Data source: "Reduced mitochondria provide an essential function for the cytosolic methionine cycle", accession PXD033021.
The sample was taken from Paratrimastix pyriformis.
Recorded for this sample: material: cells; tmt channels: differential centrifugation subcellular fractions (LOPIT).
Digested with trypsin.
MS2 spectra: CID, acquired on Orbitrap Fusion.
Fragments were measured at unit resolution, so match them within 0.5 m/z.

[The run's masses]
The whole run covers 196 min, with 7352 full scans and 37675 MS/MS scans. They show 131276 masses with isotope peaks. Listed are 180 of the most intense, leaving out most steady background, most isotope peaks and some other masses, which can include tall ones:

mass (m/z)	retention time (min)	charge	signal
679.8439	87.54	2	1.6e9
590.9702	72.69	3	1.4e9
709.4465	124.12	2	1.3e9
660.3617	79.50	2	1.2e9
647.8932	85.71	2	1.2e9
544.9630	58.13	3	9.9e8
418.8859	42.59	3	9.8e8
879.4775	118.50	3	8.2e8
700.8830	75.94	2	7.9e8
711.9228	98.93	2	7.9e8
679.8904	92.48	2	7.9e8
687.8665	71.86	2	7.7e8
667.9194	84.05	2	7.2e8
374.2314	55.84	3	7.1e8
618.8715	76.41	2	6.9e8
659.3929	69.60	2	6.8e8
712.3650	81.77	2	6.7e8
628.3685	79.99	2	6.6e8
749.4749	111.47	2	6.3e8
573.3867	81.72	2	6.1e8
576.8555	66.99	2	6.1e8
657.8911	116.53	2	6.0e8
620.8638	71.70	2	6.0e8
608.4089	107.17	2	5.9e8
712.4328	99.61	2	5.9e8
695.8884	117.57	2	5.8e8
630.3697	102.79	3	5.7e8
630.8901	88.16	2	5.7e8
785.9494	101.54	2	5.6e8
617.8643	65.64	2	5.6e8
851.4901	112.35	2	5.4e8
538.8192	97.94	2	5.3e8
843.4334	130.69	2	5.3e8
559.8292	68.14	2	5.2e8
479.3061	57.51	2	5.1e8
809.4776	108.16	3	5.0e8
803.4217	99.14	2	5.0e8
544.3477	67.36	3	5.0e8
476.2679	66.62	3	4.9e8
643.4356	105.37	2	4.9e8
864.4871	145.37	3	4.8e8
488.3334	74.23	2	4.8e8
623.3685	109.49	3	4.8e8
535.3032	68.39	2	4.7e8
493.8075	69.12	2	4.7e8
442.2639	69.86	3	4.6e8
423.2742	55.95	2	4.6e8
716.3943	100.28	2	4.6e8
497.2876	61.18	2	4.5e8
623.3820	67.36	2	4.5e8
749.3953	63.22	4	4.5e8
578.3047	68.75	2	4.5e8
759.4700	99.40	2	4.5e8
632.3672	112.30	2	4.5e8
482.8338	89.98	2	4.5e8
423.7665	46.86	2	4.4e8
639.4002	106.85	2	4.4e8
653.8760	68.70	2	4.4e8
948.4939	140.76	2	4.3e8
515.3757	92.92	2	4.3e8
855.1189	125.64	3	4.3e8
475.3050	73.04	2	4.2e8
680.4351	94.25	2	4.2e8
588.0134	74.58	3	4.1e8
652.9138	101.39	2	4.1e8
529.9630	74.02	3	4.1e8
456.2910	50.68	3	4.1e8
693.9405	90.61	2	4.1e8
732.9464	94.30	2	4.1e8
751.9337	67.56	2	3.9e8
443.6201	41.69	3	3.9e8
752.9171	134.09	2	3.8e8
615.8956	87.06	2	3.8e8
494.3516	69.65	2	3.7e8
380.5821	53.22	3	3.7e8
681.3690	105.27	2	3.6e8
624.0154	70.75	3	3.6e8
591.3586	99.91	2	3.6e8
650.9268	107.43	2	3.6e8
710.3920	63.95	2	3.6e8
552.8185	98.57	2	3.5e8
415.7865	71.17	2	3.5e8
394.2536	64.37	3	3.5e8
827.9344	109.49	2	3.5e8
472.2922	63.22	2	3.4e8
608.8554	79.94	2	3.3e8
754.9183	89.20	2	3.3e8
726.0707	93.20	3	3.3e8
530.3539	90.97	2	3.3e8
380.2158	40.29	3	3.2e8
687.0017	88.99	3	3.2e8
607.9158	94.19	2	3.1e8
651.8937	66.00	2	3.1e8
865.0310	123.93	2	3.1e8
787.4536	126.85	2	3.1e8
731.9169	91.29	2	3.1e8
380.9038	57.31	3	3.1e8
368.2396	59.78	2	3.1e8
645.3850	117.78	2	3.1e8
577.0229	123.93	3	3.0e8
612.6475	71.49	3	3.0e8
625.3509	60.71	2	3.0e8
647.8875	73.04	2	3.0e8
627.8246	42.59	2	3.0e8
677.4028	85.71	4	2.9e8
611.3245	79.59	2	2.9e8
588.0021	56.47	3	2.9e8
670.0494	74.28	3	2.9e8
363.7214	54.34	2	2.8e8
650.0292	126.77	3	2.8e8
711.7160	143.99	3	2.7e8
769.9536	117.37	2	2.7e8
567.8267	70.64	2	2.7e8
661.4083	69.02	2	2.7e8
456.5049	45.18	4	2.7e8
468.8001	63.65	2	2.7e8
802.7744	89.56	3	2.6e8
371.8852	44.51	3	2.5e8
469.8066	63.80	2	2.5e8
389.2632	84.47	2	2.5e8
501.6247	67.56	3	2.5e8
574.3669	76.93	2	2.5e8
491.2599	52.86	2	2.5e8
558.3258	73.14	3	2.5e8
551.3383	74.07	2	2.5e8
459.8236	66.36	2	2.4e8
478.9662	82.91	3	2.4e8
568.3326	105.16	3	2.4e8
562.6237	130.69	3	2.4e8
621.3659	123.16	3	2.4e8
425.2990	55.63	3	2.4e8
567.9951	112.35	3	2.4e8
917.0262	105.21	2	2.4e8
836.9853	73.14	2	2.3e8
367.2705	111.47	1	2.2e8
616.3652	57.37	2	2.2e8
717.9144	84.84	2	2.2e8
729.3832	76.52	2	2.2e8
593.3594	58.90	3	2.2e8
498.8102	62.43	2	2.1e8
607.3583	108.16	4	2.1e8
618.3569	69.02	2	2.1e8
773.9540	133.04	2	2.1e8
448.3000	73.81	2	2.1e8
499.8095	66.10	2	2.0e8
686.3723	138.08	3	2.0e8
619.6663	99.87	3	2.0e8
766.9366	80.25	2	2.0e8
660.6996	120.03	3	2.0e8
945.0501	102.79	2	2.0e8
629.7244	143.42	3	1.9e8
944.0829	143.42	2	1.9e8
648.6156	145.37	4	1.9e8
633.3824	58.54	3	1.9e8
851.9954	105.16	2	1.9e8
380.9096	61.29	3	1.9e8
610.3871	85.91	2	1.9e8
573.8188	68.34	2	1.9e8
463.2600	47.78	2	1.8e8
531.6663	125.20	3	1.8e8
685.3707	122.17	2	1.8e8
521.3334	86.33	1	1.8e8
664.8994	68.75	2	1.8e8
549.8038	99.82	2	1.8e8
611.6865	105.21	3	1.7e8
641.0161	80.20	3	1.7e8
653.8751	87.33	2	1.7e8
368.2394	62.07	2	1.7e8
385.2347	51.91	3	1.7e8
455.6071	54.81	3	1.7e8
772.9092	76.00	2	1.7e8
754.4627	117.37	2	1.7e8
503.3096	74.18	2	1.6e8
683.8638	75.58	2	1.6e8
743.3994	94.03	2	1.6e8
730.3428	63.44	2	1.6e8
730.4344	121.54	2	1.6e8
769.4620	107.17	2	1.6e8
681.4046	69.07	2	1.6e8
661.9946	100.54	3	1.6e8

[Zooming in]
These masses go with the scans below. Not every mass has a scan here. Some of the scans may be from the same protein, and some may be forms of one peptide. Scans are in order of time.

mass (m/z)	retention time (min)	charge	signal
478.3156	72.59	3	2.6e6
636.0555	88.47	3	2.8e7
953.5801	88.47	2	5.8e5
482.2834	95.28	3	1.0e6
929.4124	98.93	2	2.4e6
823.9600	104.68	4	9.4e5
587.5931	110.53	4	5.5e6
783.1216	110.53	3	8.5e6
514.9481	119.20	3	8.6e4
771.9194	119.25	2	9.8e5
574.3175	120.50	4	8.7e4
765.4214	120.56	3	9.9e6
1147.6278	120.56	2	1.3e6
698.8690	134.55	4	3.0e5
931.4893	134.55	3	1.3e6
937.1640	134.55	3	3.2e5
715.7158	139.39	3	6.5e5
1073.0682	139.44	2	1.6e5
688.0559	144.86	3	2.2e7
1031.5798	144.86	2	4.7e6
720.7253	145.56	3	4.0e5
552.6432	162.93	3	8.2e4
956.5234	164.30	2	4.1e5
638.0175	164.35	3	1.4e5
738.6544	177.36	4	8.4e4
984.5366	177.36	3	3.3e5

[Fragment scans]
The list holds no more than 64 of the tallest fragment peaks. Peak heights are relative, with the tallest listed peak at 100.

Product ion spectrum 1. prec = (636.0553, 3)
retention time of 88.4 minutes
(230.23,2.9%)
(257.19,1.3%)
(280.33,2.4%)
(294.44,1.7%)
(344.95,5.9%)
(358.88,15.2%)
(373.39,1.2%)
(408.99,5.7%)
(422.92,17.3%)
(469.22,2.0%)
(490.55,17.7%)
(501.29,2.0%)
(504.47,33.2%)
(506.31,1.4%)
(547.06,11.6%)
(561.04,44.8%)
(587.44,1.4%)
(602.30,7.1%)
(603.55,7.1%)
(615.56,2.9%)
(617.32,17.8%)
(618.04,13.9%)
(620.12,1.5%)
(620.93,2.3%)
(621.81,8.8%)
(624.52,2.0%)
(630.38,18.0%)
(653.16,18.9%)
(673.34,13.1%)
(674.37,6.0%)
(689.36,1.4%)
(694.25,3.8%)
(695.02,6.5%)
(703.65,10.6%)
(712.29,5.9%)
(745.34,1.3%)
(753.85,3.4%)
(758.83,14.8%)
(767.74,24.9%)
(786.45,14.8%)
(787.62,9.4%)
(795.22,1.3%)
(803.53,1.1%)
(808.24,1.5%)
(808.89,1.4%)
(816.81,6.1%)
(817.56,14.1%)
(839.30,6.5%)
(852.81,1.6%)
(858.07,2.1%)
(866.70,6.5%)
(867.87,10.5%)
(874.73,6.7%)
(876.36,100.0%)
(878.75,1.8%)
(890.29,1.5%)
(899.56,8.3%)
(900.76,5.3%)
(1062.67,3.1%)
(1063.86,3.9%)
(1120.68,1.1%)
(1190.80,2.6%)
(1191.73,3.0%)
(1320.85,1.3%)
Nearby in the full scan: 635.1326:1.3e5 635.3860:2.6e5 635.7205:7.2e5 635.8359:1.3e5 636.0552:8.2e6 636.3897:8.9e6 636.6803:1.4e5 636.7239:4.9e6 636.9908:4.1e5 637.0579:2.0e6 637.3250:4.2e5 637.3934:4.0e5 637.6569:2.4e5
Candidates:
1) (tmt)-K(tmt)EQYLLATQVVR, very high
Source protein: T-complex protein 1 subunit epsilon (PAPYR_797, A0ABQ8UUH6)
Ions assigned: b2 2+ (358.88); b3 2+ (422.92); y4 (501.29); b4 2+ (504.47); b5 2+ (561.04); y5 (602.30); b6 2+ (617.32); precursor-H2O 3+ (630.38); b7 2+ (653.16); y6 (673.34); y6 iso1 (674.37); b8 2+ (703.65); b9-H2O 2+ or b9-NH3 2+ (758.83); b9 2+ (767.74); y7 (786.45); y7 iso1 (787.62); b10 2+ (816.81); b11 2+ (866.70); y8 (899.56); y9 (1062.67); y10 (1190.80)

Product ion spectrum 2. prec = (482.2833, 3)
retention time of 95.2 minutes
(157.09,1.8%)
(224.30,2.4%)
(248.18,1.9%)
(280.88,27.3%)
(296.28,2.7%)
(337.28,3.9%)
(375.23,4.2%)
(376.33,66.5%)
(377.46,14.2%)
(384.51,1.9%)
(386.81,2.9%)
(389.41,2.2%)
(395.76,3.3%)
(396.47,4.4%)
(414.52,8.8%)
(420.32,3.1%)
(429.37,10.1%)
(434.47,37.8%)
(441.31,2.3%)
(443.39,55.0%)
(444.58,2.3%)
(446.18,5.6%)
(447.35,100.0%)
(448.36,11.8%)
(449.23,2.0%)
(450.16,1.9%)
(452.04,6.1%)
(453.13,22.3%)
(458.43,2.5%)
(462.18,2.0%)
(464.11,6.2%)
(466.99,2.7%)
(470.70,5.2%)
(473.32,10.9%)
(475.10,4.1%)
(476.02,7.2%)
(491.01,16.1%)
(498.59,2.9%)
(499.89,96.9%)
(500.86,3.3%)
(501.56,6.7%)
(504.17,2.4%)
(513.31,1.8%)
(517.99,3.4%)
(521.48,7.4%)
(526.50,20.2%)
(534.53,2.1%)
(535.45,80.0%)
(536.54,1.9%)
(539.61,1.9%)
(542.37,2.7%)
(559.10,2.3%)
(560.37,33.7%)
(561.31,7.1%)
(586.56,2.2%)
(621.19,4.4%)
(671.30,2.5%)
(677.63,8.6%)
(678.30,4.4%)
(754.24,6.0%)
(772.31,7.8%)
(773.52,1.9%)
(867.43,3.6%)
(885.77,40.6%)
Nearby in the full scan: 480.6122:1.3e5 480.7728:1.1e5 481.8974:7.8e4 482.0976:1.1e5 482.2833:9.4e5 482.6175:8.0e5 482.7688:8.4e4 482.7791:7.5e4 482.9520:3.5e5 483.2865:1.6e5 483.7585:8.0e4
Candidates:
1) THGVFETLLAK(tmt), very high
Source protein: T-complex protein 1 subunit epsilon (PAPYR_797, A0ABQ8UUH6)
Ions assigned: y3 2+ (280.88); b3 (296.28); y1 (376.33); y1 iso1 (377.46); b7 2+ (386.81); y2-H2O (429.37); b8-H2O 2+ (434.47); b8 2+ (443.39); y2 (447.35); y2 iso1 (448.36); b9-H2O 2+ (491.01); b9 2+ (499.89); b10 2+ (535.45); y3 (560.37); y3 iso1 (561.31); b6 (671.30); b7 (772.31)

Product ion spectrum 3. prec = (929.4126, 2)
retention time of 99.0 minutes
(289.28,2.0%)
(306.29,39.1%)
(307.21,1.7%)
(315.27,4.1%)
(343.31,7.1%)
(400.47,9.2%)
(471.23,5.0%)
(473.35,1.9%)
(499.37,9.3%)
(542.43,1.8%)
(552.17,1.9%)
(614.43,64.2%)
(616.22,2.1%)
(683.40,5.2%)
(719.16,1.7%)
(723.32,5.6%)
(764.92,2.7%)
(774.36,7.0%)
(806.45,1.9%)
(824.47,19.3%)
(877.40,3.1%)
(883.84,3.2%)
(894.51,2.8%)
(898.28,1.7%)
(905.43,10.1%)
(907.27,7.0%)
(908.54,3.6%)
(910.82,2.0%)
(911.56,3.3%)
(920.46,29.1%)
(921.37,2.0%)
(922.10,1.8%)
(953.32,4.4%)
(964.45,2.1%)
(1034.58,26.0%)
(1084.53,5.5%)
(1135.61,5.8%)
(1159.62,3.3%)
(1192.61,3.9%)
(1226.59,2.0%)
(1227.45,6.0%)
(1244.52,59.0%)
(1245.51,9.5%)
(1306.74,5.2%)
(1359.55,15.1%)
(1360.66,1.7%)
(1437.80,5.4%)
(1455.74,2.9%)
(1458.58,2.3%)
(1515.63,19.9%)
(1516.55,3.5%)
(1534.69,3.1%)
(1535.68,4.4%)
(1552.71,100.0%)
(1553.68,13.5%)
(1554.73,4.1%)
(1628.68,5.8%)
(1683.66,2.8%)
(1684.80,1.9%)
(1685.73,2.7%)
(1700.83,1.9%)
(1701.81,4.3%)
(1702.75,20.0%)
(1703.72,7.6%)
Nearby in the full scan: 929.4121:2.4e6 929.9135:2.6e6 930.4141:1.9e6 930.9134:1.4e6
Candidates:
1) (tmt)-LGVDC(cam)METGNMDMR, very high
Source protein: T-complex protein 1 subunit epsilon (PAPYR_797, A0ABQ8UUH6)
Ions assigned: y2 (306.29); a1 (315.27); b1 (343.31); b2 (400.47); b3 (499.37); b4 (614.43); y6 (723.32); b5 (774.36); y7-H2O (806.45); y7 (824.47); b6 (905.43); precursor-H2O 2+ (920.46); y8 (953.32); b7 (1034.58); y9 (1084.53); b8 (1135.61); b9 (1192.61); y10-H2O (1226.59); y10-NH3 (1227.45); y10 (1244.52); y10 iso1 (1245.51); b10 (1306.74); y11 (1359.55); y11 iso1 (1360.66); b11 (1437.80); y12 (1458.58); y13 (1515.63); y13 iso1 (1516.55); b12-H2O (1534.69); b12-NH3 (1535.68); b12 (1552.71); b12 iso1 (1553.68); b13 (1683.66); b13 iso1 (1684.80)

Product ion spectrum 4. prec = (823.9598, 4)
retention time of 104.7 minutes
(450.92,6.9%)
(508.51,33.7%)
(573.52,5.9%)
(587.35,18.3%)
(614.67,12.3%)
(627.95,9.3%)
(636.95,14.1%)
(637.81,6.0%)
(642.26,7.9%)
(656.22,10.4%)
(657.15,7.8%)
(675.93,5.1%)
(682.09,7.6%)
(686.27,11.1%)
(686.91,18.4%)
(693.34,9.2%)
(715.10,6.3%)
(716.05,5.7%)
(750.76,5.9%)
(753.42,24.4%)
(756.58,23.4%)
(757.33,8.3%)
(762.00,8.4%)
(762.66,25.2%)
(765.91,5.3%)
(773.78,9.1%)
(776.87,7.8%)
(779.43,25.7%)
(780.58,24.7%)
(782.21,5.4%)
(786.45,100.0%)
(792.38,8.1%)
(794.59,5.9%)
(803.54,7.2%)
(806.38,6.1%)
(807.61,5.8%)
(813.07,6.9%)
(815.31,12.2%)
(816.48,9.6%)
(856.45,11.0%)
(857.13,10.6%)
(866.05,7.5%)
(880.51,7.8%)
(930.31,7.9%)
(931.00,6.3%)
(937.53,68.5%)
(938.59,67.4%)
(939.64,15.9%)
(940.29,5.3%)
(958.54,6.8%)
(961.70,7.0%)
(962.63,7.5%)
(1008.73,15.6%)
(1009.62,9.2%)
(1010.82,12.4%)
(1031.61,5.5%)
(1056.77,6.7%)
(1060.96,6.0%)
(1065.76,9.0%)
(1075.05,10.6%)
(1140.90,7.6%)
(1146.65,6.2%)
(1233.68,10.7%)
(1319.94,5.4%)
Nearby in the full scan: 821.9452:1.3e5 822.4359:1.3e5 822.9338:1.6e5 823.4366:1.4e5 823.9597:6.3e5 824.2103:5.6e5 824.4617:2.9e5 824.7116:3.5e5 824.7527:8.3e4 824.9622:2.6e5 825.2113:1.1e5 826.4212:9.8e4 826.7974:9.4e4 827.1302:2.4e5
Candidates:
1) (tmt)-K(tmt)LEADGTVVGEATETTSHAPLAPGLITR, very high
Source protein: U3 small nucleolar RNA-associated protein 21 (PAPYR_10225, A0ABQ8U6E8)
Ions assigned: b4 2+ (450.92); b5 2+ (508.51); b1 (587.35); b8 2+ (636.95); y6 (656.22); b9 2+ (686.27); b10 2+ (715.10); b18 3+ (762.66); b11 2+ (779.43); b19 3+ (786.45); b12 2+ (815.31); b21 3+ or b13-H2O 2+ (856.45); y9 (937.53); y19 2+ (961.70); y10 (1008.73); y10 iso1 (1009.62); y20 2+ (1010.82); b17-H2O 2+ (1065.76); b17 2+ (1075.05)

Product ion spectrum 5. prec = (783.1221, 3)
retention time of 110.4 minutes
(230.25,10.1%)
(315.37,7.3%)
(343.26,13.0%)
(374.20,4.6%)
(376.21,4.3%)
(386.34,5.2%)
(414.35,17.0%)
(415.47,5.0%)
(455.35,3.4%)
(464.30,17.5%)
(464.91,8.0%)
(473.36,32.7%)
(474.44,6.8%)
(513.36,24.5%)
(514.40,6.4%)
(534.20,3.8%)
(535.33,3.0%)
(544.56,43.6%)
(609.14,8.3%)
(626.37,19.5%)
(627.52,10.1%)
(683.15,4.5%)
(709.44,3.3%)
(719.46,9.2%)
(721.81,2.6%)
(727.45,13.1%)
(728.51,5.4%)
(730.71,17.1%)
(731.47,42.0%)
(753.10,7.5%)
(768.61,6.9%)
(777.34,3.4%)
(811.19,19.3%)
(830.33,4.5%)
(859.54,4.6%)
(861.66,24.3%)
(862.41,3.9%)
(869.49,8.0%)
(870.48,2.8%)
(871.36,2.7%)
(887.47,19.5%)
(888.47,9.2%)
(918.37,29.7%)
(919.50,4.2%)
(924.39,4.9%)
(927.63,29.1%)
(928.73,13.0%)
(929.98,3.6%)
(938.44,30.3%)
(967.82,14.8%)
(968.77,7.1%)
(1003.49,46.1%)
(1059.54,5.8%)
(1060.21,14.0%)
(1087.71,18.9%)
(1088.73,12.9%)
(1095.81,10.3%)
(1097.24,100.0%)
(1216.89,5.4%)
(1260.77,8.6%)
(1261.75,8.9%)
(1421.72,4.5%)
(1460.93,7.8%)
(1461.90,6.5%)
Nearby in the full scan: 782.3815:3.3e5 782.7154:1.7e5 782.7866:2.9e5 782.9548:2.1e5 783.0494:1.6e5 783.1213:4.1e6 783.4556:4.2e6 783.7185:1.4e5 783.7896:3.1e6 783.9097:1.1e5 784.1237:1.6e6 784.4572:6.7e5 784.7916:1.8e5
Candidates:
1) (tmt)-IAVLTC(cam)PFEC(cam)PK(tmt)PK(tmt), very high
Source protein: T-complex protein 1 subunit epsilon (PAPYR_797, A0ABQ8UUH6)
Ions assigned: a1 (315.37); b1 (343.26); y1 (376.21); a2 (386.34); b2 (414.35); b2 iso1 (415.47); y4 2+ (464.30); y2 (473.36); y2 iso1 (474.44); b3 (513.36); b3 iso1 (514.40); y5 2+ (544.56); y6 2+ (609.14); b4 (626.37); b4 iso1 (627.52); b5-H2O (709.44); b5 (727.45); b5 iso1 (728.51); y8 2+ (730.71); y9 2+ (811.19); a6 (859.54); y10 2+ (861.66); b6-H2O (869.49); b6-H2O iso1 (870.48); b6 (887.47); b6 iso1 (888.47); y11 2+ (918.37); y4 (927.63); y4 iso1 (928.73); b12 2+ (938.44); y12 2+ (967.82); y13 2+ (1003.49); y5 (1087.71); y5 iso1 (1088.73); b9 (1260.77); y8 (1460.93); y8 iso1 (1461.90)

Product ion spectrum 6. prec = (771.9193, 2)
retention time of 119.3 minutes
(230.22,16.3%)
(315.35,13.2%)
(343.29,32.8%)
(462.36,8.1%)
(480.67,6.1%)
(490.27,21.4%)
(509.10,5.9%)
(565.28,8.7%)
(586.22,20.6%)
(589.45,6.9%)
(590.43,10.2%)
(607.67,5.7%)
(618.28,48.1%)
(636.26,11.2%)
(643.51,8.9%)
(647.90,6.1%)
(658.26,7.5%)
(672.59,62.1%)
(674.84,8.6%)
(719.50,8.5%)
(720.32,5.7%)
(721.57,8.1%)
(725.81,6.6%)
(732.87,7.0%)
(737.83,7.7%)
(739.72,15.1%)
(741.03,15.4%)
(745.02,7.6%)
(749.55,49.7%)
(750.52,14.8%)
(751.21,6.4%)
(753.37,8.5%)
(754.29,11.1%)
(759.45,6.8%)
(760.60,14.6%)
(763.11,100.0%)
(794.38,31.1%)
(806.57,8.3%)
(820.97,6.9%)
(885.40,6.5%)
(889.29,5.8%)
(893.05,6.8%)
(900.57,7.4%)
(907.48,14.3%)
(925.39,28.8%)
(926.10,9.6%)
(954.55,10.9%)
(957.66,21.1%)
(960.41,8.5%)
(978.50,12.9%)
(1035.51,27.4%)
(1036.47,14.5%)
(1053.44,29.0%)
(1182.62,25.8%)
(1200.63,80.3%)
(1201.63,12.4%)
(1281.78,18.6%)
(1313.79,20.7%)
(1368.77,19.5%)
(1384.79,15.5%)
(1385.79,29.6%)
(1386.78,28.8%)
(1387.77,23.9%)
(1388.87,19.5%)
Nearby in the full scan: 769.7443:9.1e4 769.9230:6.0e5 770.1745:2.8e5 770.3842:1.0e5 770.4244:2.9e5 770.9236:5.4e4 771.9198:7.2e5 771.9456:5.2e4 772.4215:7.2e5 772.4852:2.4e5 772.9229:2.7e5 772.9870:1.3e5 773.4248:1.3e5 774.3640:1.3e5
Candidates:
1) (tmt)-LFQMGTAGFVSR, very high
Source protein: U3 small nucleolar RNA-associated protein 21 (PAPYR_10225, A0ABQ8U6E8)
Ions assigned: a1 (315.35); b1 (343.29); a2 (462.36); b2 (490.27); y5 (565.28); a3 (590.43); b3 (618.28); y6 (636.26); b4 (749.55); b4 iso1 (750.52); precursor-H2O 2+ (763.11); y8 (794.38); b5 (806.57); b6-H2O (889.29); b6 (907.48); y9 (925.39); b7-H2O (960.41); b7 (978.50); b8 (1035.51); b8 iso1 (1036.47); y10 (1053.44); b9 (1182.62); y11 (1200.63); y11 iso1 (1201.63); b10 (1281.78); b11 (1368.77)

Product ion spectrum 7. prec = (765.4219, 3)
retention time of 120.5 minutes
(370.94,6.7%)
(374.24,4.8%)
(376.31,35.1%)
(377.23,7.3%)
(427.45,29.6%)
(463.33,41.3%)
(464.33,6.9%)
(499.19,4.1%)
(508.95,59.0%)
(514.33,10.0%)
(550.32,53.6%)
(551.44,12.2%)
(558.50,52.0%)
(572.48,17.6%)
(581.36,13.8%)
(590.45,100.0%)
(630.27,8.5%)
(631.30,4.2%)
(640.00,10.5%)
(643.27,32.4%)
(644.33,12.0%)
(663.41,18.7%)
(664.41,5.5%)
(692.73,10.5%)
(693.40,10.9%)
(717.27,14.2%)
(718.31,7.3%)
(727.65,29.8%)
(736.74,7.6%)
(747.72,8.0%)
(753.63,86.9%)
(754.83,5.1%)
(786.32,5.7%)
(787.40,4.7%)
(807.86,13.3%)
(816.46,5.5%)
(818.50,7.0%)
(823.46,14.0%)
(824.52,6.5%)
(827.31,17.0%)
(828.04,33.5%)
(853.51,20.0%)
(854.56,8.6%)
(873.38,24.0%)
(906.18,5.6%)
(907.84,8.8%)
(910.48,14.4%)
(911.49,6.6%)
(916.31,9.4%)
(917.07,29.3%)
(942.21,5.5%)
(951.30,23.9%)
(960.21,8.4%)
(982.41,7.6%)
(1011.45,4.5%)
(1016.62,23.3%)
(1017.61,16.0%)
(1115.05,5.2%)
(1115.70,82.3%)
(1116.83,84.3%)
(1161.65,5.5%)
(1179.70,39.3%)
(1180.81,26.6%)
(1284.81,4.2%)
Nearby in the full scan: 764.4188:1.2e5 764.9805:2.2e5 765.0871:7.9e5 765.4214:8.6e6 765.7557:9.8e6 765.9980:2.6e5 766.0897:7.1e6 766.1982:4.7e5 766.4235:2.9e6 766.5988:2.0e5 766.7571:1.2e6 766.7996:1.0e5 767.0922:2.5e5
Candidates:
1) (tmt)-DNIAPLYVPATSC(cam)LSSK(tmt), very high
Source protein: T-complex protein 1 subunit epsilon (PAPYR_797, A0ABQ8UUH6)
Ions assigned: y1 (376.31); y1 iso1 (377.23); b6 2+ (427.45); y2 (463.33); y2 iso1 (464.33); b7 2+ (508.95); y3 (550.32); y3 iso1 (551.44); b8 2+ (558.50); b3 (572.48); y9-H2O 2+ (581.36); y9 2+ (590.45); y10 2+ (640.00); b4 (643.27); b4 iso1 (644.33); y4 (663.41); y4 iso1 (664.41); b12-H2O 2+ (727.65); b13 2+ (816.46); y5 (823.46); y5 iso1 (824.52); b6 (853.51); b6 iso1 (854.56); b14 2+ (873.38); y6 (910.48); y6 iso1 (911.49); b16 2+ (960.21); y7 (1011.45); b7 (1016.62); b7 iso1 (1017.61); b8 (1115.70); y9-H2O (1161.65); y9 (1179.70); y9 iso1 (1180.81)

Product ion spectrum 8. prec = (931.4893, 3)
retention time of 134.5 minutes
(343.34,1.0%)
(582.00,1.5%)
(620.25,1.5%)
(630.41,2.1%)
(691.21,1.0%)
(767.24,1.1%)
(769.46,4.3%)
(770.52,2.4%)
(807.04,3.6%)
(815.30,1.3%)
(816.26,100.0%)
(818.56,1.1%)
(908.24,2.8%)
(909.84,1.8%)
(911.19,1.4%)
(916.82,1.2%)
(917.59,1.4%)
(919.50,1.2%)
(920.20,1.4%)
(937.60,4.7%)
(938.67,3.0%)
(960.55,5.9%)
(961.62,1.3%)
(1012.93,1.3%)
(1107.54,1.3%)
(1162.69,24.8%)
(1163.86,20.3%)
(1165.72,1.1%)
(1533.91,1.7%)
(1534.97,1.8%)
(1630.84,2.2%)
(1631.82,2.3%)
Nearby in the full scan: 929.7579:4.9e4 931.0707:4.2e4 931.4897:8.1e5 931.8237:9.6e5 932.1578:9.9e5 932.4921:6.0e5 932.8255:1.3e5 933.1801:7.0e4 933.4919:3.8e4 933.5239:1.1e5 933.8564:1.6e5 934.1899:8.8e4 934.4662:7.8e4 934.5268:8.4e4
Candidates:
1) (tmt)-LPLTDPAPQPPPMTFPTAAGTSEAR, high
Source protein: U3 small nucleolar RNA-associated protein 21 (PAPYR_10225, A0ABQ8U6E8)
Ions assigned: b10 2+ (630.41); b5 (769.46); b5 iso1 (770.52); y16-H2O 2+ (807.04); y16 2+ (816.26); b15-H2O 2+ (908.24); b7 (937.60); b7 iso1 (938.67); y10 (960.55); y10 iso1 (961.62); y11 (1107.54); b9 (1162.69); b9 iso1 (1163.86); y16 (1630.84); y16 iso1 (1631.82)

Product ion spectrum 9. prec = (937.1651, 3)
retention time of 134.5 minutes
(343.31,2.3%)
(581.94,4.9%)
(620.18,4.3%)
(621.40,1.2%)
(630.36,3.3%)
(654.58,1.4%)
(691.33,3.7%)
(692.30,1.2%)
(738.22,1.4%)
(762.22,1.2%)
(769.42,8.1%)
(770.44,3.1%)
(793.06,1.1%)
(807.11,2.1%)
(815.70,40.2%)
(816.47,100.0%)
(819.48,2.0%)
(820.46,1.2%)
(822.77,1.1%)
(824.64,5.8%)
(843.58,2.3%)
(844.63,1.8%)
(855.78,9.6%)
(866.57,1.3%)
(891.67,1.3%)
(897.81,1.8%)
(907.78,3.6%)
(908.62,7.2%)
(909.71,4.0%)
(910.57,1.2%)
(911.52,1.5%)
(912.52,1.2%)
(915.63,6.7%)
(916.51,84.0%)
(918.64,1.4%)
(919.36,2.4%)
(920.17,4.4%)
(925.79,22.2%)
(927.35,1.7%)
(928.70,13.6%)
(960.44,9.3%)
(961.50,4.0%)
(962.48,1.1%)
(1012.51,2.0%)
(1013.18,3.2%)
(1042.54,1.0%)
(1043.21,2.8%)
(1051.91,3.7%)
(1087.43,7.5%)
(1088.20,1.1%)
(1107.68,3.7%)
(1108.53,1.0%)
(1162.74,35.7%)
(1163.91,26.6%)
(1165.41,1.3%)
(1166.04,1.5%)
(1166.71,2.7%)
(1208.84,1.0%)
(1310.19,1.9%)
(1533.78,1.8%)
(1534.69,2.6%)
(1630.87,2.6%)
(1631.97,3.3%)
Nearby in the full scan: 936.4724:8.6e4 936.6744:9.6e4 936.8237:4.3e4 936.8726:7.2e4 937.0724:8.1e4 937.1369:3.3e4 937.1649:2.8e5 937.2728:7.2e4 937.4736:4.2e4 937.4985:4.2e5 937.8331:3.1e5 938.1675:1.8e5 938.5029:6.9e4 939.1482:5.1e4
Candidates:
1) (tmt)-LPLTDPAPQPPPM(ox)TFPTAAGTSEAR selected as M+1, high
Source protein: U3 small nucleolar RNA-associated protein 21 (PAPYR_10225, A0ABQ8U6E8)
Ions assigned: b1 (343.31); y6 (620.18); y7 (691.33); y7 iso1 (692.30); b5 (769.42); b5 iso1 (770.44); y10 (960.44); y10 iso1 (961.50); y11 (1107.68); y11 iso1 (1108.53); b9 (1162.74); b9 iso1 (1163.91)

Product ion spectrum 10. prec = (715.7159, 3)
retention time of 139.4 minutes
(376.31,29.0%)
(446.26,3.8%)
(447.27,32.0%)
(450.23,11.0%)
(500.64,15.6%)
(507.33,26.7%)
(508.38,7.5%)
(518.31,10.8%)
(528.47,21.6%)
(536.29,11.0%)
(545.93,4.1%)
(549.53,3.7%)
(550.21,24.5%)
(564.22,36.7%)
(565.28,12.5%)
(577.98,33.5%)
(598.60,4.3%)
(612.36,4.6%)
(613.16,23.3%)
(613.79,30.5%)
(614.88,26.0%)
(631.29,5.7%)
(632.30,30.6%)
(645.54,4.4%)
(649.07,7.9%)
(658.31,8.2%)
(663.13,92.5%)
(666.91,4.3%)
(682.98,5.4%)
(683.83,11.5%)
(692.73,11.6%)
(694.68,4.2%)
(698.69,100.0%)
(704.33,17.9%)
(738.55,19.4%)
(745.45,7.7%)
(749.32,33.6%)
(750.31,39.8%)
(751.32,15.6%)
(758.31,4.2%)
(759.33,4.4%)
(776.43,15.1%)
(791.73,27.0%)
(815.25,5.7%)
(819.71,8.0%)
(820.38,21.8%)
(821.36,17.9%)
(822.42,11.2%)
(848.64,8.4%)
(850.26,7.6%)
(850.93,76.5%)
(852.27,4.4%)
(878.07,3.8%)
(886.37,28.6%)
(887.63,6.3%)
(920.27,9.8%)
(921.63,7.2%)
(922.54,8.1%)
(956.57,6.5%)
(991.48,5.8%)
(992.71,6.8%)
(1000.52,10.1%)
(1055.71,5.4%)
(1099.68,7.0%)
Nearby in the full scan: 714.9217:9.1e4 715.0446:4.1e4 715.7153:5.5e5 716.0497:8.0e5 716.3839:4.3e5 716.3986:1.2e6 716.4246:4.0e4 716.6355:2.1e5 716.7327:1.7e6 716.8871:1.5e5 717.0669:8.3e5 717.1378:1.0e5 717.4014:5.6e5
Candidates:
1) (tmt)-LPSAADGDVVAVAWGGFQR, high
Source protein: U3 small nucleolar RNA-associated protein 21 (PAPYR_10225, A0ABQ8U6E8)
Ions assigned: y3 (450.23); y4 (507.33); y4 iso1 (508.38); b9 2+ (528.47); y10 2+ (545.93); y5 (564.22); y5 iso1 (565.28); b10 2+ (577.98); b11 2+ (613.79); b12 2+ (663.13); b13 2+ (698.69); y6 (750.31); y6 iso1 (751.32); b14 2+ (791.73); b15 2+ (820.38); b16 2+ (848.64); y8 (920.27); b8 (956.57); y9 (991.48); b9 (1055.71)

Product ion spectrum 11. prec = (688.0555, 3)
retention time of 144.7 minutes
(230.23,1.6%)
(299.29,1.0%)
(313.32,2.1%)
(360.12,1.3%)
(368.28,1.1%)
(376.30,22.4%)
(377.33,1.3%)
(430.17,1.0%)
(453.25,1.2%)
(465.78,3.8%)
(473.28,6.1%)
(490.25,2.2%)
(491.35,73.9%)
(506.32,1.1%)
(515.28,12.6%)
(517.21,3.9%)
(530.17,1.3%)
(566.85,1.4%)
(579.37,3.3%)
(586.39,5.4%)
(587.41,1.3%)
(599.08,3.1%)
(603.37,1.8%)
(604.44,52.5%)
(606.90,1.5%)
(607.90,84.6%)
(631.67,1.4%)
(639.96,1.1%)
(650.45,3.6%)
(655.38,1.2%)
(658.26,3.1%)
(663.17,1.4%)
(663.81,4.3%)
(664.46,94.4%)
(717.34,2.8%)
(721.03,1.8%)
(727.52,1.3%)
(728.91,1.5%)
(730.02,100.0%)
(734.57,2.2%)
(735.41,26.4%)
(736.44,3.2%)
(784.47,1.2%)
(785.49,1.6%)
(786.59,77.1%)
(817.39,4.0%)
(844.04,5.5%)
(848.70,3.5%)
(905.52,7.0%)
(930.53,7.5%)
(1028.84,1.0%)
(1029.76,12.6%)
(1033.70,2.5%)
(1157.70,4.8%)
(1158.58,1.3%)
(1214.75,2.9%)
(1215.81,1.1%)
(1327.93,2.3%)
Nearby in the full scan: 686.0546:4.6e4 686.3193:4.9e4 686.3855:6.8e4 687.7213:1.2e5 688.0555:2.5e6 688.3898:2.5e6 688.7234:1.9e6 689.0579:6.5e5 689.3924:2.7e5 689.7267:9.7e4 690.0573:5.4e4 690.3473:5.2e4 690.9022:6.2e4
Candidates:
1) (tmt)-LEDTELVQGLMLDK(tmt), very high
Source protein: T-complex protein 1 subunit epsilon (PAPYR_797, A0ABQ8UUH6)
Ions assigned: y1 (376.30); y1 iso1 (377.33); b6 2+ (465.78); y2-H2O (473.28); y2 (491.35); b7 2+ (515.28); y7 2+ (517.21); b8 2+ (579.37); y3-H2O (586.39); b9-H2O 2+ (599.08); y3 (604.44); b9 2+ (607.90); b10 2+ (664.46); b11 2+ (730.02); y4 (735.41); y4 iso1 (736.44); b12 2+ (786.59); b5 (817.39); b13 2+ (844.04); y5 (848.70); y6 (905.52); b6 (930.53); b7 (1029.76); y7 (1033.70); b8 (1157.70); b8 iso1 (1158.58); b9 (1214.75); b9 iso1 (1215.81); b10 (1327.93)

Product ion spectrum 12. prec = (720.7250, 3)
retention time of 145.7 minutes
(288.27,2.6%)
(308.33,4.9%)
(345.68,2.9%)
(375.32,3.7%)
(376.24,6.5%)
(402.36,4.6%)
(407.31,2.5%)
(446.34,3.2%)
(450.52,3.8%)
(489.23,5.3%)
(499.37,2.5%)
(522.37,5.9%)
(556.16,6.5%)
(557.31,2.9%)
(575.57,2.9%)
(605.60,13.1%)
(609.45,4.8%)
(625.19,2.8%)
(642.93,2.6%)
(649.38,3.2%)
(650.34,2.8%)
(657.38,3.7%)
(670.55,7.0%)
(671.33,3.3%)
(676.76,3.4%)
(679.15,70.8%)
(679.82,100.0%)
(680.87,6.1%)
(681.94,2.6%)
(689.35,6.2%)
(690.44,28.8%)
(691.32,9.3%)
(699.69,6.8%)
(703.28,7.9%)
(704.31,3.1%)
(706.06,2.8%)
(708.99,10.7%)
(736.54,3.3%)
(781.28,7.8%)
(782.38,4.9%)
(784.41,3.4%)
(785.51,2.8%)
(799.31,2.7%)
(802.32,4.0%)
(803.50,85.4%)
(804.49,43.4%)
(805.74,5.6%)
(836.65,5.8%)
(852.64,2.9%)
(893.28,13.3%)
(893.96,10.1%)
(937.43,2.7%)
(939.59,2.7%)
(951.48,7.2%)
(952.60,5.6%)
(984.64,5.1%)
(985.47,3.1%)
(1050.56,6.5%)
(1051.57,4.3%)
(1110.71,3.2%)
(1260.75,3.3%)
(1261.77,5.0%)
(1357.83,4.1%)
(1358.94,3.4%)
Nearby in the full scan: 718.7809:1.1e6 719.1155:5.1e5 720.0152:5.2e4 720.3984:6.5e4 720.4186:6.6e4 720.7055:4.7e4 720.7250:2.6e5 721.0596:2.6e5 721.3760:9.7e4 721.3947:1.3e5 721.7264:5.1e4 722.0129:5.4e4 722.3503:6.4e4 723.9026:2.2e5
Candidates:
1) (tmt)-EM(ox)ALLPPIVDFDQASIR, very high
Source protein: U3 small nucleolar RNA-associated protein 21 (PAPYR_10225, A0ABQ8U6E8)
Ions assigned: y2 (288.27); y3 (375.32); y4 (446.34); b9 2+ (605.60); y12 2+ (679.82); y6 (689.35); b4 (690.44); b4 iso1 (691.32); b5 (803.50); b5 iso1 (804.49); b14 2+ (893.96); y8 (951.48); y8 iso1 (952.60); y9 (1050.56); y9 iso1 (1051.57); b8 (1110.71); y11 (1260.75); y12 (1357.83); y12 iso1 (1358.94)

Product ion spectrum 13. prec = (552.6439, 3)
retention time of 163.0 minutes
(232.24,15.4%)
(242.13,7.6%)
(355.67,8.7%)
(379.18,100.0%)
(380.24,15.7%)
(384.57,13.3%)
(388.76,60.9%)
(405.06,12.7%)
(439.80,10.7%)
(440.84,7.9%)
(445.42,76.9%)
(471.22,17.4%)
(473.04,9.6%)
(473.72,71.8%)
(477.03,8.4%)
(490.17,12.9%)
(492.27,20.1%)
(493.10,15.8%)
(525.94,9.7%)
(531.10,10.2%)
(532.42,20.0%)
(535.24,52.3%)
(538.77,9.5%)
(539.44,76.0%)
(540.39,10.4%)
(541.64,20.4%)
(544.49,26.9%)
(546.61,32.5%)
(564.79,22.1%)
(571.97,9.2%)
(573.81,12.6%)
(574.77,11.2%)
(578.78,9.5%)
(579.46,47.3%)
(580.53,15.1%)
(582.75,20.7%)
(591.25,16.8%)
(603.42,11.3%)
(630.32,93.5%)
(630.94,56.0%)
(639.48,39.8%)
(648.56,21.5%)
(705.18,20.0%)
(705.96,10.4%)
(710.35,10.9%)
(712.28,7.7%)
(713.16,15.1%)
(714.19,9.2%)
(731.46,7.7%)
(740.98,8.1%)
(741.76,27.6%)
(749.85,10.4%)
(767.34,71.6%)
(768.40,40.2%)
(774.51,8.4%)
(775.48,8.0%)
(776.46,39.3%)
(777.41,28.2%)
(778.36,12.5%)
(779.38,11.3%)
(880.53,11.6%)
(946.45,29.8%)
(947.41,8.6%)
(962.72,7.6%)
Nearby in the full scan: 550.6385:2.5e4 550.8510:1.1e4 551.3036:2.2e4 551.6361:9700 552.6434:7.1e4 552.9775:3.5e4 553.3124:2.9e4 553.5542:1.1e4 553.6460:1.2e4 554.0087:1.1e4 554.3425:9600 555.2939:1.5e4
Candidates:
1) (tmt)-ASLFGALGMSLFGR, very high
Source protein: Vacuolar protein sorting protein vps66 (PAPYR_4322, A0ABQ8UMA7)
Ions assigned: y2 (232.24); y6 2+ (355.67); y3 (379.18); y3 iso1 (380.24); y7 2+ (384.57); b7 2+ (445.42); b8 2+ (473.72); y4 (492.27); b9 2+ (539.44); precursor-H2O 3+ (546.61); y5 (579.46); y5 iso1 (580.53); b10 2+ (582.75); b11-H2O 2+ or b4-H2O (630.32); b11 2+ (639.48); b4 (648.56); y6 (710.35); b12 2+ (713.16); b13 2+ (741.76); y7 (767.34); y7 iso1 (768.40); b6 (776.46); y8 (880.53); b8 (946.45); b8 iso1 (947.41)

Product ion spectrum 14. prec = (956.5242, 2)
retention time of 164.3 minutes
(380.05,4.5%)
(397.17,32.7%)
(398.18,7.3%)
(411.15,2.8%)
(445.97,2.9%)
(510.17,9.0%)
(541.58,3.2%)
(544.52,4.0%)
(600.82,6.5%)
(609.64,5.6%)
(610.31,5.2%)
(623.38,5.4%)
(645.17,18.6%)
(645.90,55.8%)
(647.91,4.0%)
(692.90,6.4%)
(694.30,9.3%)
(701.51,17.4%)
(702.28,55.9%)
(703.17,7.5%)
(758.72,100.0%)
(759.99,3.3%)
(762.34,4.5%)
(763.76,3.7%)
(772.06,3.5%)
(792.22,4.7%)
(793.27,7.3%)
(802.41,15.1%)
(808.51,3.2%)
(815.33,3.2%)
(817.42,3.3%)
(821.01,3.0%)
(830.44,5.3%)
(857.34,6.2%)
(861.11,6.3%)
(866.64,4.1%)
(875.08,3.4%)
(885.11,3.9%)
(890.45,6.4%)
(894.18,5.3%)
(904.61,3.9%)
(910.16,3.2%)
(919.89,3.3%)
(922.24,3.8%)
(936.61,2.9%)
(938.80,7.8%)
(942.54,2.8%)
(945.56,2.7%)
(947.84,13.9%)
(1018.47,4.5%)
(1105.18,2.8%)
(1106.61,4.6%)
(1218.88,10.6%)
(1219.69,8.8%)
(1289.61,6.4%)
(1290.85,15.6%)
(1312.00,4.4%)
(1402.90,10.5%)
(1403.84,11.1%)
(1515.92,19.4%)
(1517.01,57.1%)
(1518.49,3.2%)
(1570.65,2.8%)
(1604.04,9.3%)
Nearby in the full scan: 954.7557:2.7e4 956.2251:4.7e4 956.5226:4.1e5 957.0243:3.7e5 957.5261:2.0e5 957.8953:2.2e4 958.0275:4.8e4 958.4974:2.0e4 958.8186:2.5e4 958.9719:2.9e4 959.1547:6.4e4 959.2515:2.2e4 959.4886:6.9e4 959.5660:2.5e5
Candidates:
1) (tmt)-LSQGFQQSLALISQY, very high
Source protein: U3 small nucleolar RNA-associated protein 21 (PAPYR_10225, A0ABQ8U6E8)
Ions assigned: y3-NH3 (380.05); y3 (397.17); y3 iso1 (398.18); y4 (510.17); y5 (623.38); y6 (694.30); b5 (762.34); b6 (890.45); precursor-H2O 2+ (947.84); b7 (1018.47); b9 (1218.88); b9 iso1 (1219.69); b10 (1289.61); b11 (1402.90); b11 iso1 (1403.84); b12 (1515.92)

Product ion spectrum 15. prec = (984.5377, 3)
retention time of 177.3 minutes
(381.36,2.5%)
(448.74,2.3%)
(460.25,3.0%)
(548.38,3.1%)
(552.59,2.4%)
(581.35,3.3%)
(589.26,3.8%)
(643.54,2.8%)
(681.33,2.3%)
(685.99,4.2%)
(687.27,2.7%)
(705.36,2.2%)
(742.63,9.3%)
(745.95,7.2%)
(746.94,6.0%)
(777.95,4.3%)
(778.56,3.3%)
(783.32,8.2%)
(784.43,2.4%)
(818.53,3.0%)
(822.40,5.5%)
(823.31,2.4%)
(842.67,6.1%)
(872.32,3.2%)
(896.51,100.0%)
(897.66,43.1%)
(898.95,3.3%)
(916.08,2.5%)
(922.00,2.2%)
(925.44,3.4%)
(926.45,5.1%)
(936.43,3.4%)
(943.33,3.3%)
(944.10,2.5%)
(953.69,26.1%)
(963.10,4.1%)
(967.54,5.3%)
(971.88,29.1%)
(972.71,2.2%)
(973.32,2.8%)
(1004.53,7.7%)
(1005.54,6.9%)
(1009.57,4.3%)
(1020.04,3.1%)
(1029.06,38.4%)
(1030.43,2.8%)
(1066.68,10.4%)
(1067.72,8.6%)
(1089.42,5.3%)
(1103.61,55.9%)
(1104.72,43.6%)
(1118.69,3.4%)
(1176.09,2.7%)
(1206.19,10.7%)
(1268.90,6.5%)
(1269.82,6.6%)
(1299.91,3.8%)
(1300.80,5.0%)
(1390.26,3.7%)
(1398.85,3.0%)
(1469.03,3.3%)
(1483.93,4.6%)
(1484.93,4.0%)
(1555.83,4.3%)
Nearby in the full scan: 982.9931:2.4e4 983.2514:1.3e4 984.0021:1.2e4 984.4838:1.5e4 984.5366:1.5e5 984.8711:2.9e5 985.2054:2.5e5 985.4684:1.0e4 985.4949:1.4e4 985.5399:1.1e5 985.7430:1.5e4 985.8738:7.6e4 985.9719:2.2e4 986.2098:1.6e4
Candidates:
1) (tmt)-AFADALDAVPVALAEN(deam)SGLPPIETLAR, high
Source protein: T-complex protein 1 subunit epsilon (PAPYR_797, A0ABQ8UUH6)
Ions assigned: y4 (460.25); b5 (705.36); b13 2+ (742.63); b14 2+ (777.95); b6 (818.53); b15 2+ (842.67); y8 (896.51); y8 iso1 (897.66); y18-H2O 2+ (916.08); b18 2+ (971.88); b8 (1004.53); y9 (1009.57); y10 (1066.68); b9 (1103.61); b9 iso1 (1104.72); b13 (1483.93); b13 iso1 (1484.93)

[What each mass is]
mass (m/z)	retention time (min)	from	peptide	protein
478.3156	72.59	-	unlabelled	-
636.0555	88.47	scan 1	(tmt)-K(tmt)EQYLLATQVVR	T-complex protein 1 subunit epsilon (A0ABQ8UUH6)
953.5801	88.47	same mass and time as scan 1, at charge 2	(tmt)-K(tmt)EQYLLATQVVR	T-complex protein 1 subunit epsilon (A0ABQ8UUH6)
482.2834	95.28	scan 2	THGVFETLLAK(tmt)	T-complex protein 1 subunit epsilon (A0ABQ8UUH6)
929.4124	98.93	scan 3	(tmt)-LGVDC(cam)METGNMDMR	T-complex protein 1 subunit epsilon (A0ABQ8UUH6)
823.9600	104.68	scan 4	(tmt)-K(tmt)LEADGTVVGEATETTSHAPLAPGLITR	U3 small nucleolar RNA-associated protein 21 (A0ABQ8U6E8)
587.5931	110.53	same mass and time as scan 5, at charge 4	(tmt)-IAVLTC(cam)PFEC(cam)PK(tmt)PK(tmt)	T-complex protein 1 subunit epsilon (A0ABQ8UUH6)
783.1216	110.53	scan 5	(tmt)-IAVLTC(cam)PFEC(cam)PK(tmt)PK(tmt)	T-complex protein 1 subunit epsilon (A0ABQ8UUH6)
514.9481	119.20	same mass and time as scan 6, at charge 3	(tmt)-LFQMGTAGFVSR	U3 small nucleolar RNA-associated protein 21 (A0ABQ8U6E8)
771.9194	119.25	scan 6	(tmt)-LFQMGTAGFVSR	U3 small nucleolar RNA-associated protein 21 (A0ABQ8U6E8)
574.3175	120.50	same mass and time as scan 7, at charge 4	(tmt)-DNIAPLYVPATSC(cam)LSSK(tmt)	T-complex protein 1 subunit epsilon (A0ABQ8UUH6)
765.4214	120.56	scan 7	(tmt)-DNIAPLYVPATSC(cam)LSSK(tmt)	T-complex protein 1 subunit epsilon (A0ABQ8UUH6)
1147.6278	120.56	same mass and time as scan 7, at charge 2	(tmt)-DNIAPLYVPATSC(cam)LSSK(tmt)	T-complex protein 1 subunit epsilon (A0ABQ8UUH6)
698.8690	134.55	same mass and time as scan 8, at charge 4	(tmt)-LPLTDPAPQPPPMTFPTAAGTSEAR	U3 small nucleolar RNA-associated protein 21 (A0ABQ8U6E8)
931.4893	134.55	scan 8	(tmt)-LPLTDPAPQPPPMTFPTAAGTSEAR	U3 small nucleolar RNA-associated protein 21 (A0ABQ8U6E8)
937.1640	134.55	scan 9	(tmt)-LPLTDPAPQPPPM(ox)TFPTAAGTSEAR selected as M+1	U3 small nucleolar RNA-associated protein 21 (A0ABQ8U6E8)
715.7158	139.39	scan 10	(tmt)-LPSAADGDVVAVAWGGFQR	U3 small nucleolar RNA-associated protein 21 (A0ABQ8U6E8)
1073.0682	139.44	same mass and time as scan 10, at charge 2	(tmt)-LPSAADGDVVAVAWGGFQR	U3 small nucleolar RNA-associated protein 21 (A0ABQ8U6E8)
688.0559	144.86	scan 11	(tmt)-LEDTELVQGLMLDK(tmt)	T-complex protein 1 subunit epsilon (A0ABQ8UUH6)
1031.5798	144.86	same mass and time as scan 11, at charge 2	(tmt)-LEDTELVQGLMLDK(tmt)	T-complex protein 1 subunit epsilon (A0ABQ8UUH6)
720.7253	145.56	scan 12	(tmt)-EM(ox)ALLPPIVDFDQASIR	U3 small nucleolar RNA-associated protein 21 (A0ABQ8U6E8)
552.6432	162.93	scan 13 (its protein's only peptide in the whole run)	(tmt)-ASLFGALGMSLFGR	Vacuolar protein sorting protein vps66 (A0ABQ8UMA7) (rests on one peptide)
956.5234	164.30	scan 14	(tmt)-LSQGFQQSLALISQY	U3 small nucleolar RNA-associated protein 21 (A0ABQ8U6E8)
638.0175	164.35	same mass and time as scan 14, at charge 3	(tmt)-LSQGFQQSLALISQY	U3 small nucleolar RNA-associated protein 21 (A0ABQ8U6E8)
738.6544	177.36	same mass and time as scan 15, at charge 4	(tmt)-AFADALDAVPVALAEN(deam)SGLPPIETLAR	T-complex protein 1 subunit epsilon (A0ABQ8UUH6)
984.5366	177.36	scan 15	(tmt)-AFADALDAVPVALAEN(deam)SGLPPIETLAR	T-complex protein 1 subunit epsilon (A0ABQ8UUH6)

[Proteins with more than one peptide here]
- Scans 1, 2, 3, 5, 7, 11 and 15: 7 peptides of T-complex protein 1 subunit epsilon (PAPYR_797, A0ABQ8UUH6). These scans cover residues 160-176, 219-232, 248-261, 451-477 and 490-526 of its 543 residues.
- Scans 4, 6, 8, 9, 10, 12 and 14: 6 peptides of U3 small nucleolar RNA-associated protein 21 (PAPYR_10225, A0ABQ8U6E8). These scans cover residues 178-196, 305-316, 1020-1036, 1308-1332, 1344-1371 and 1572-1586 of its 1591 residues.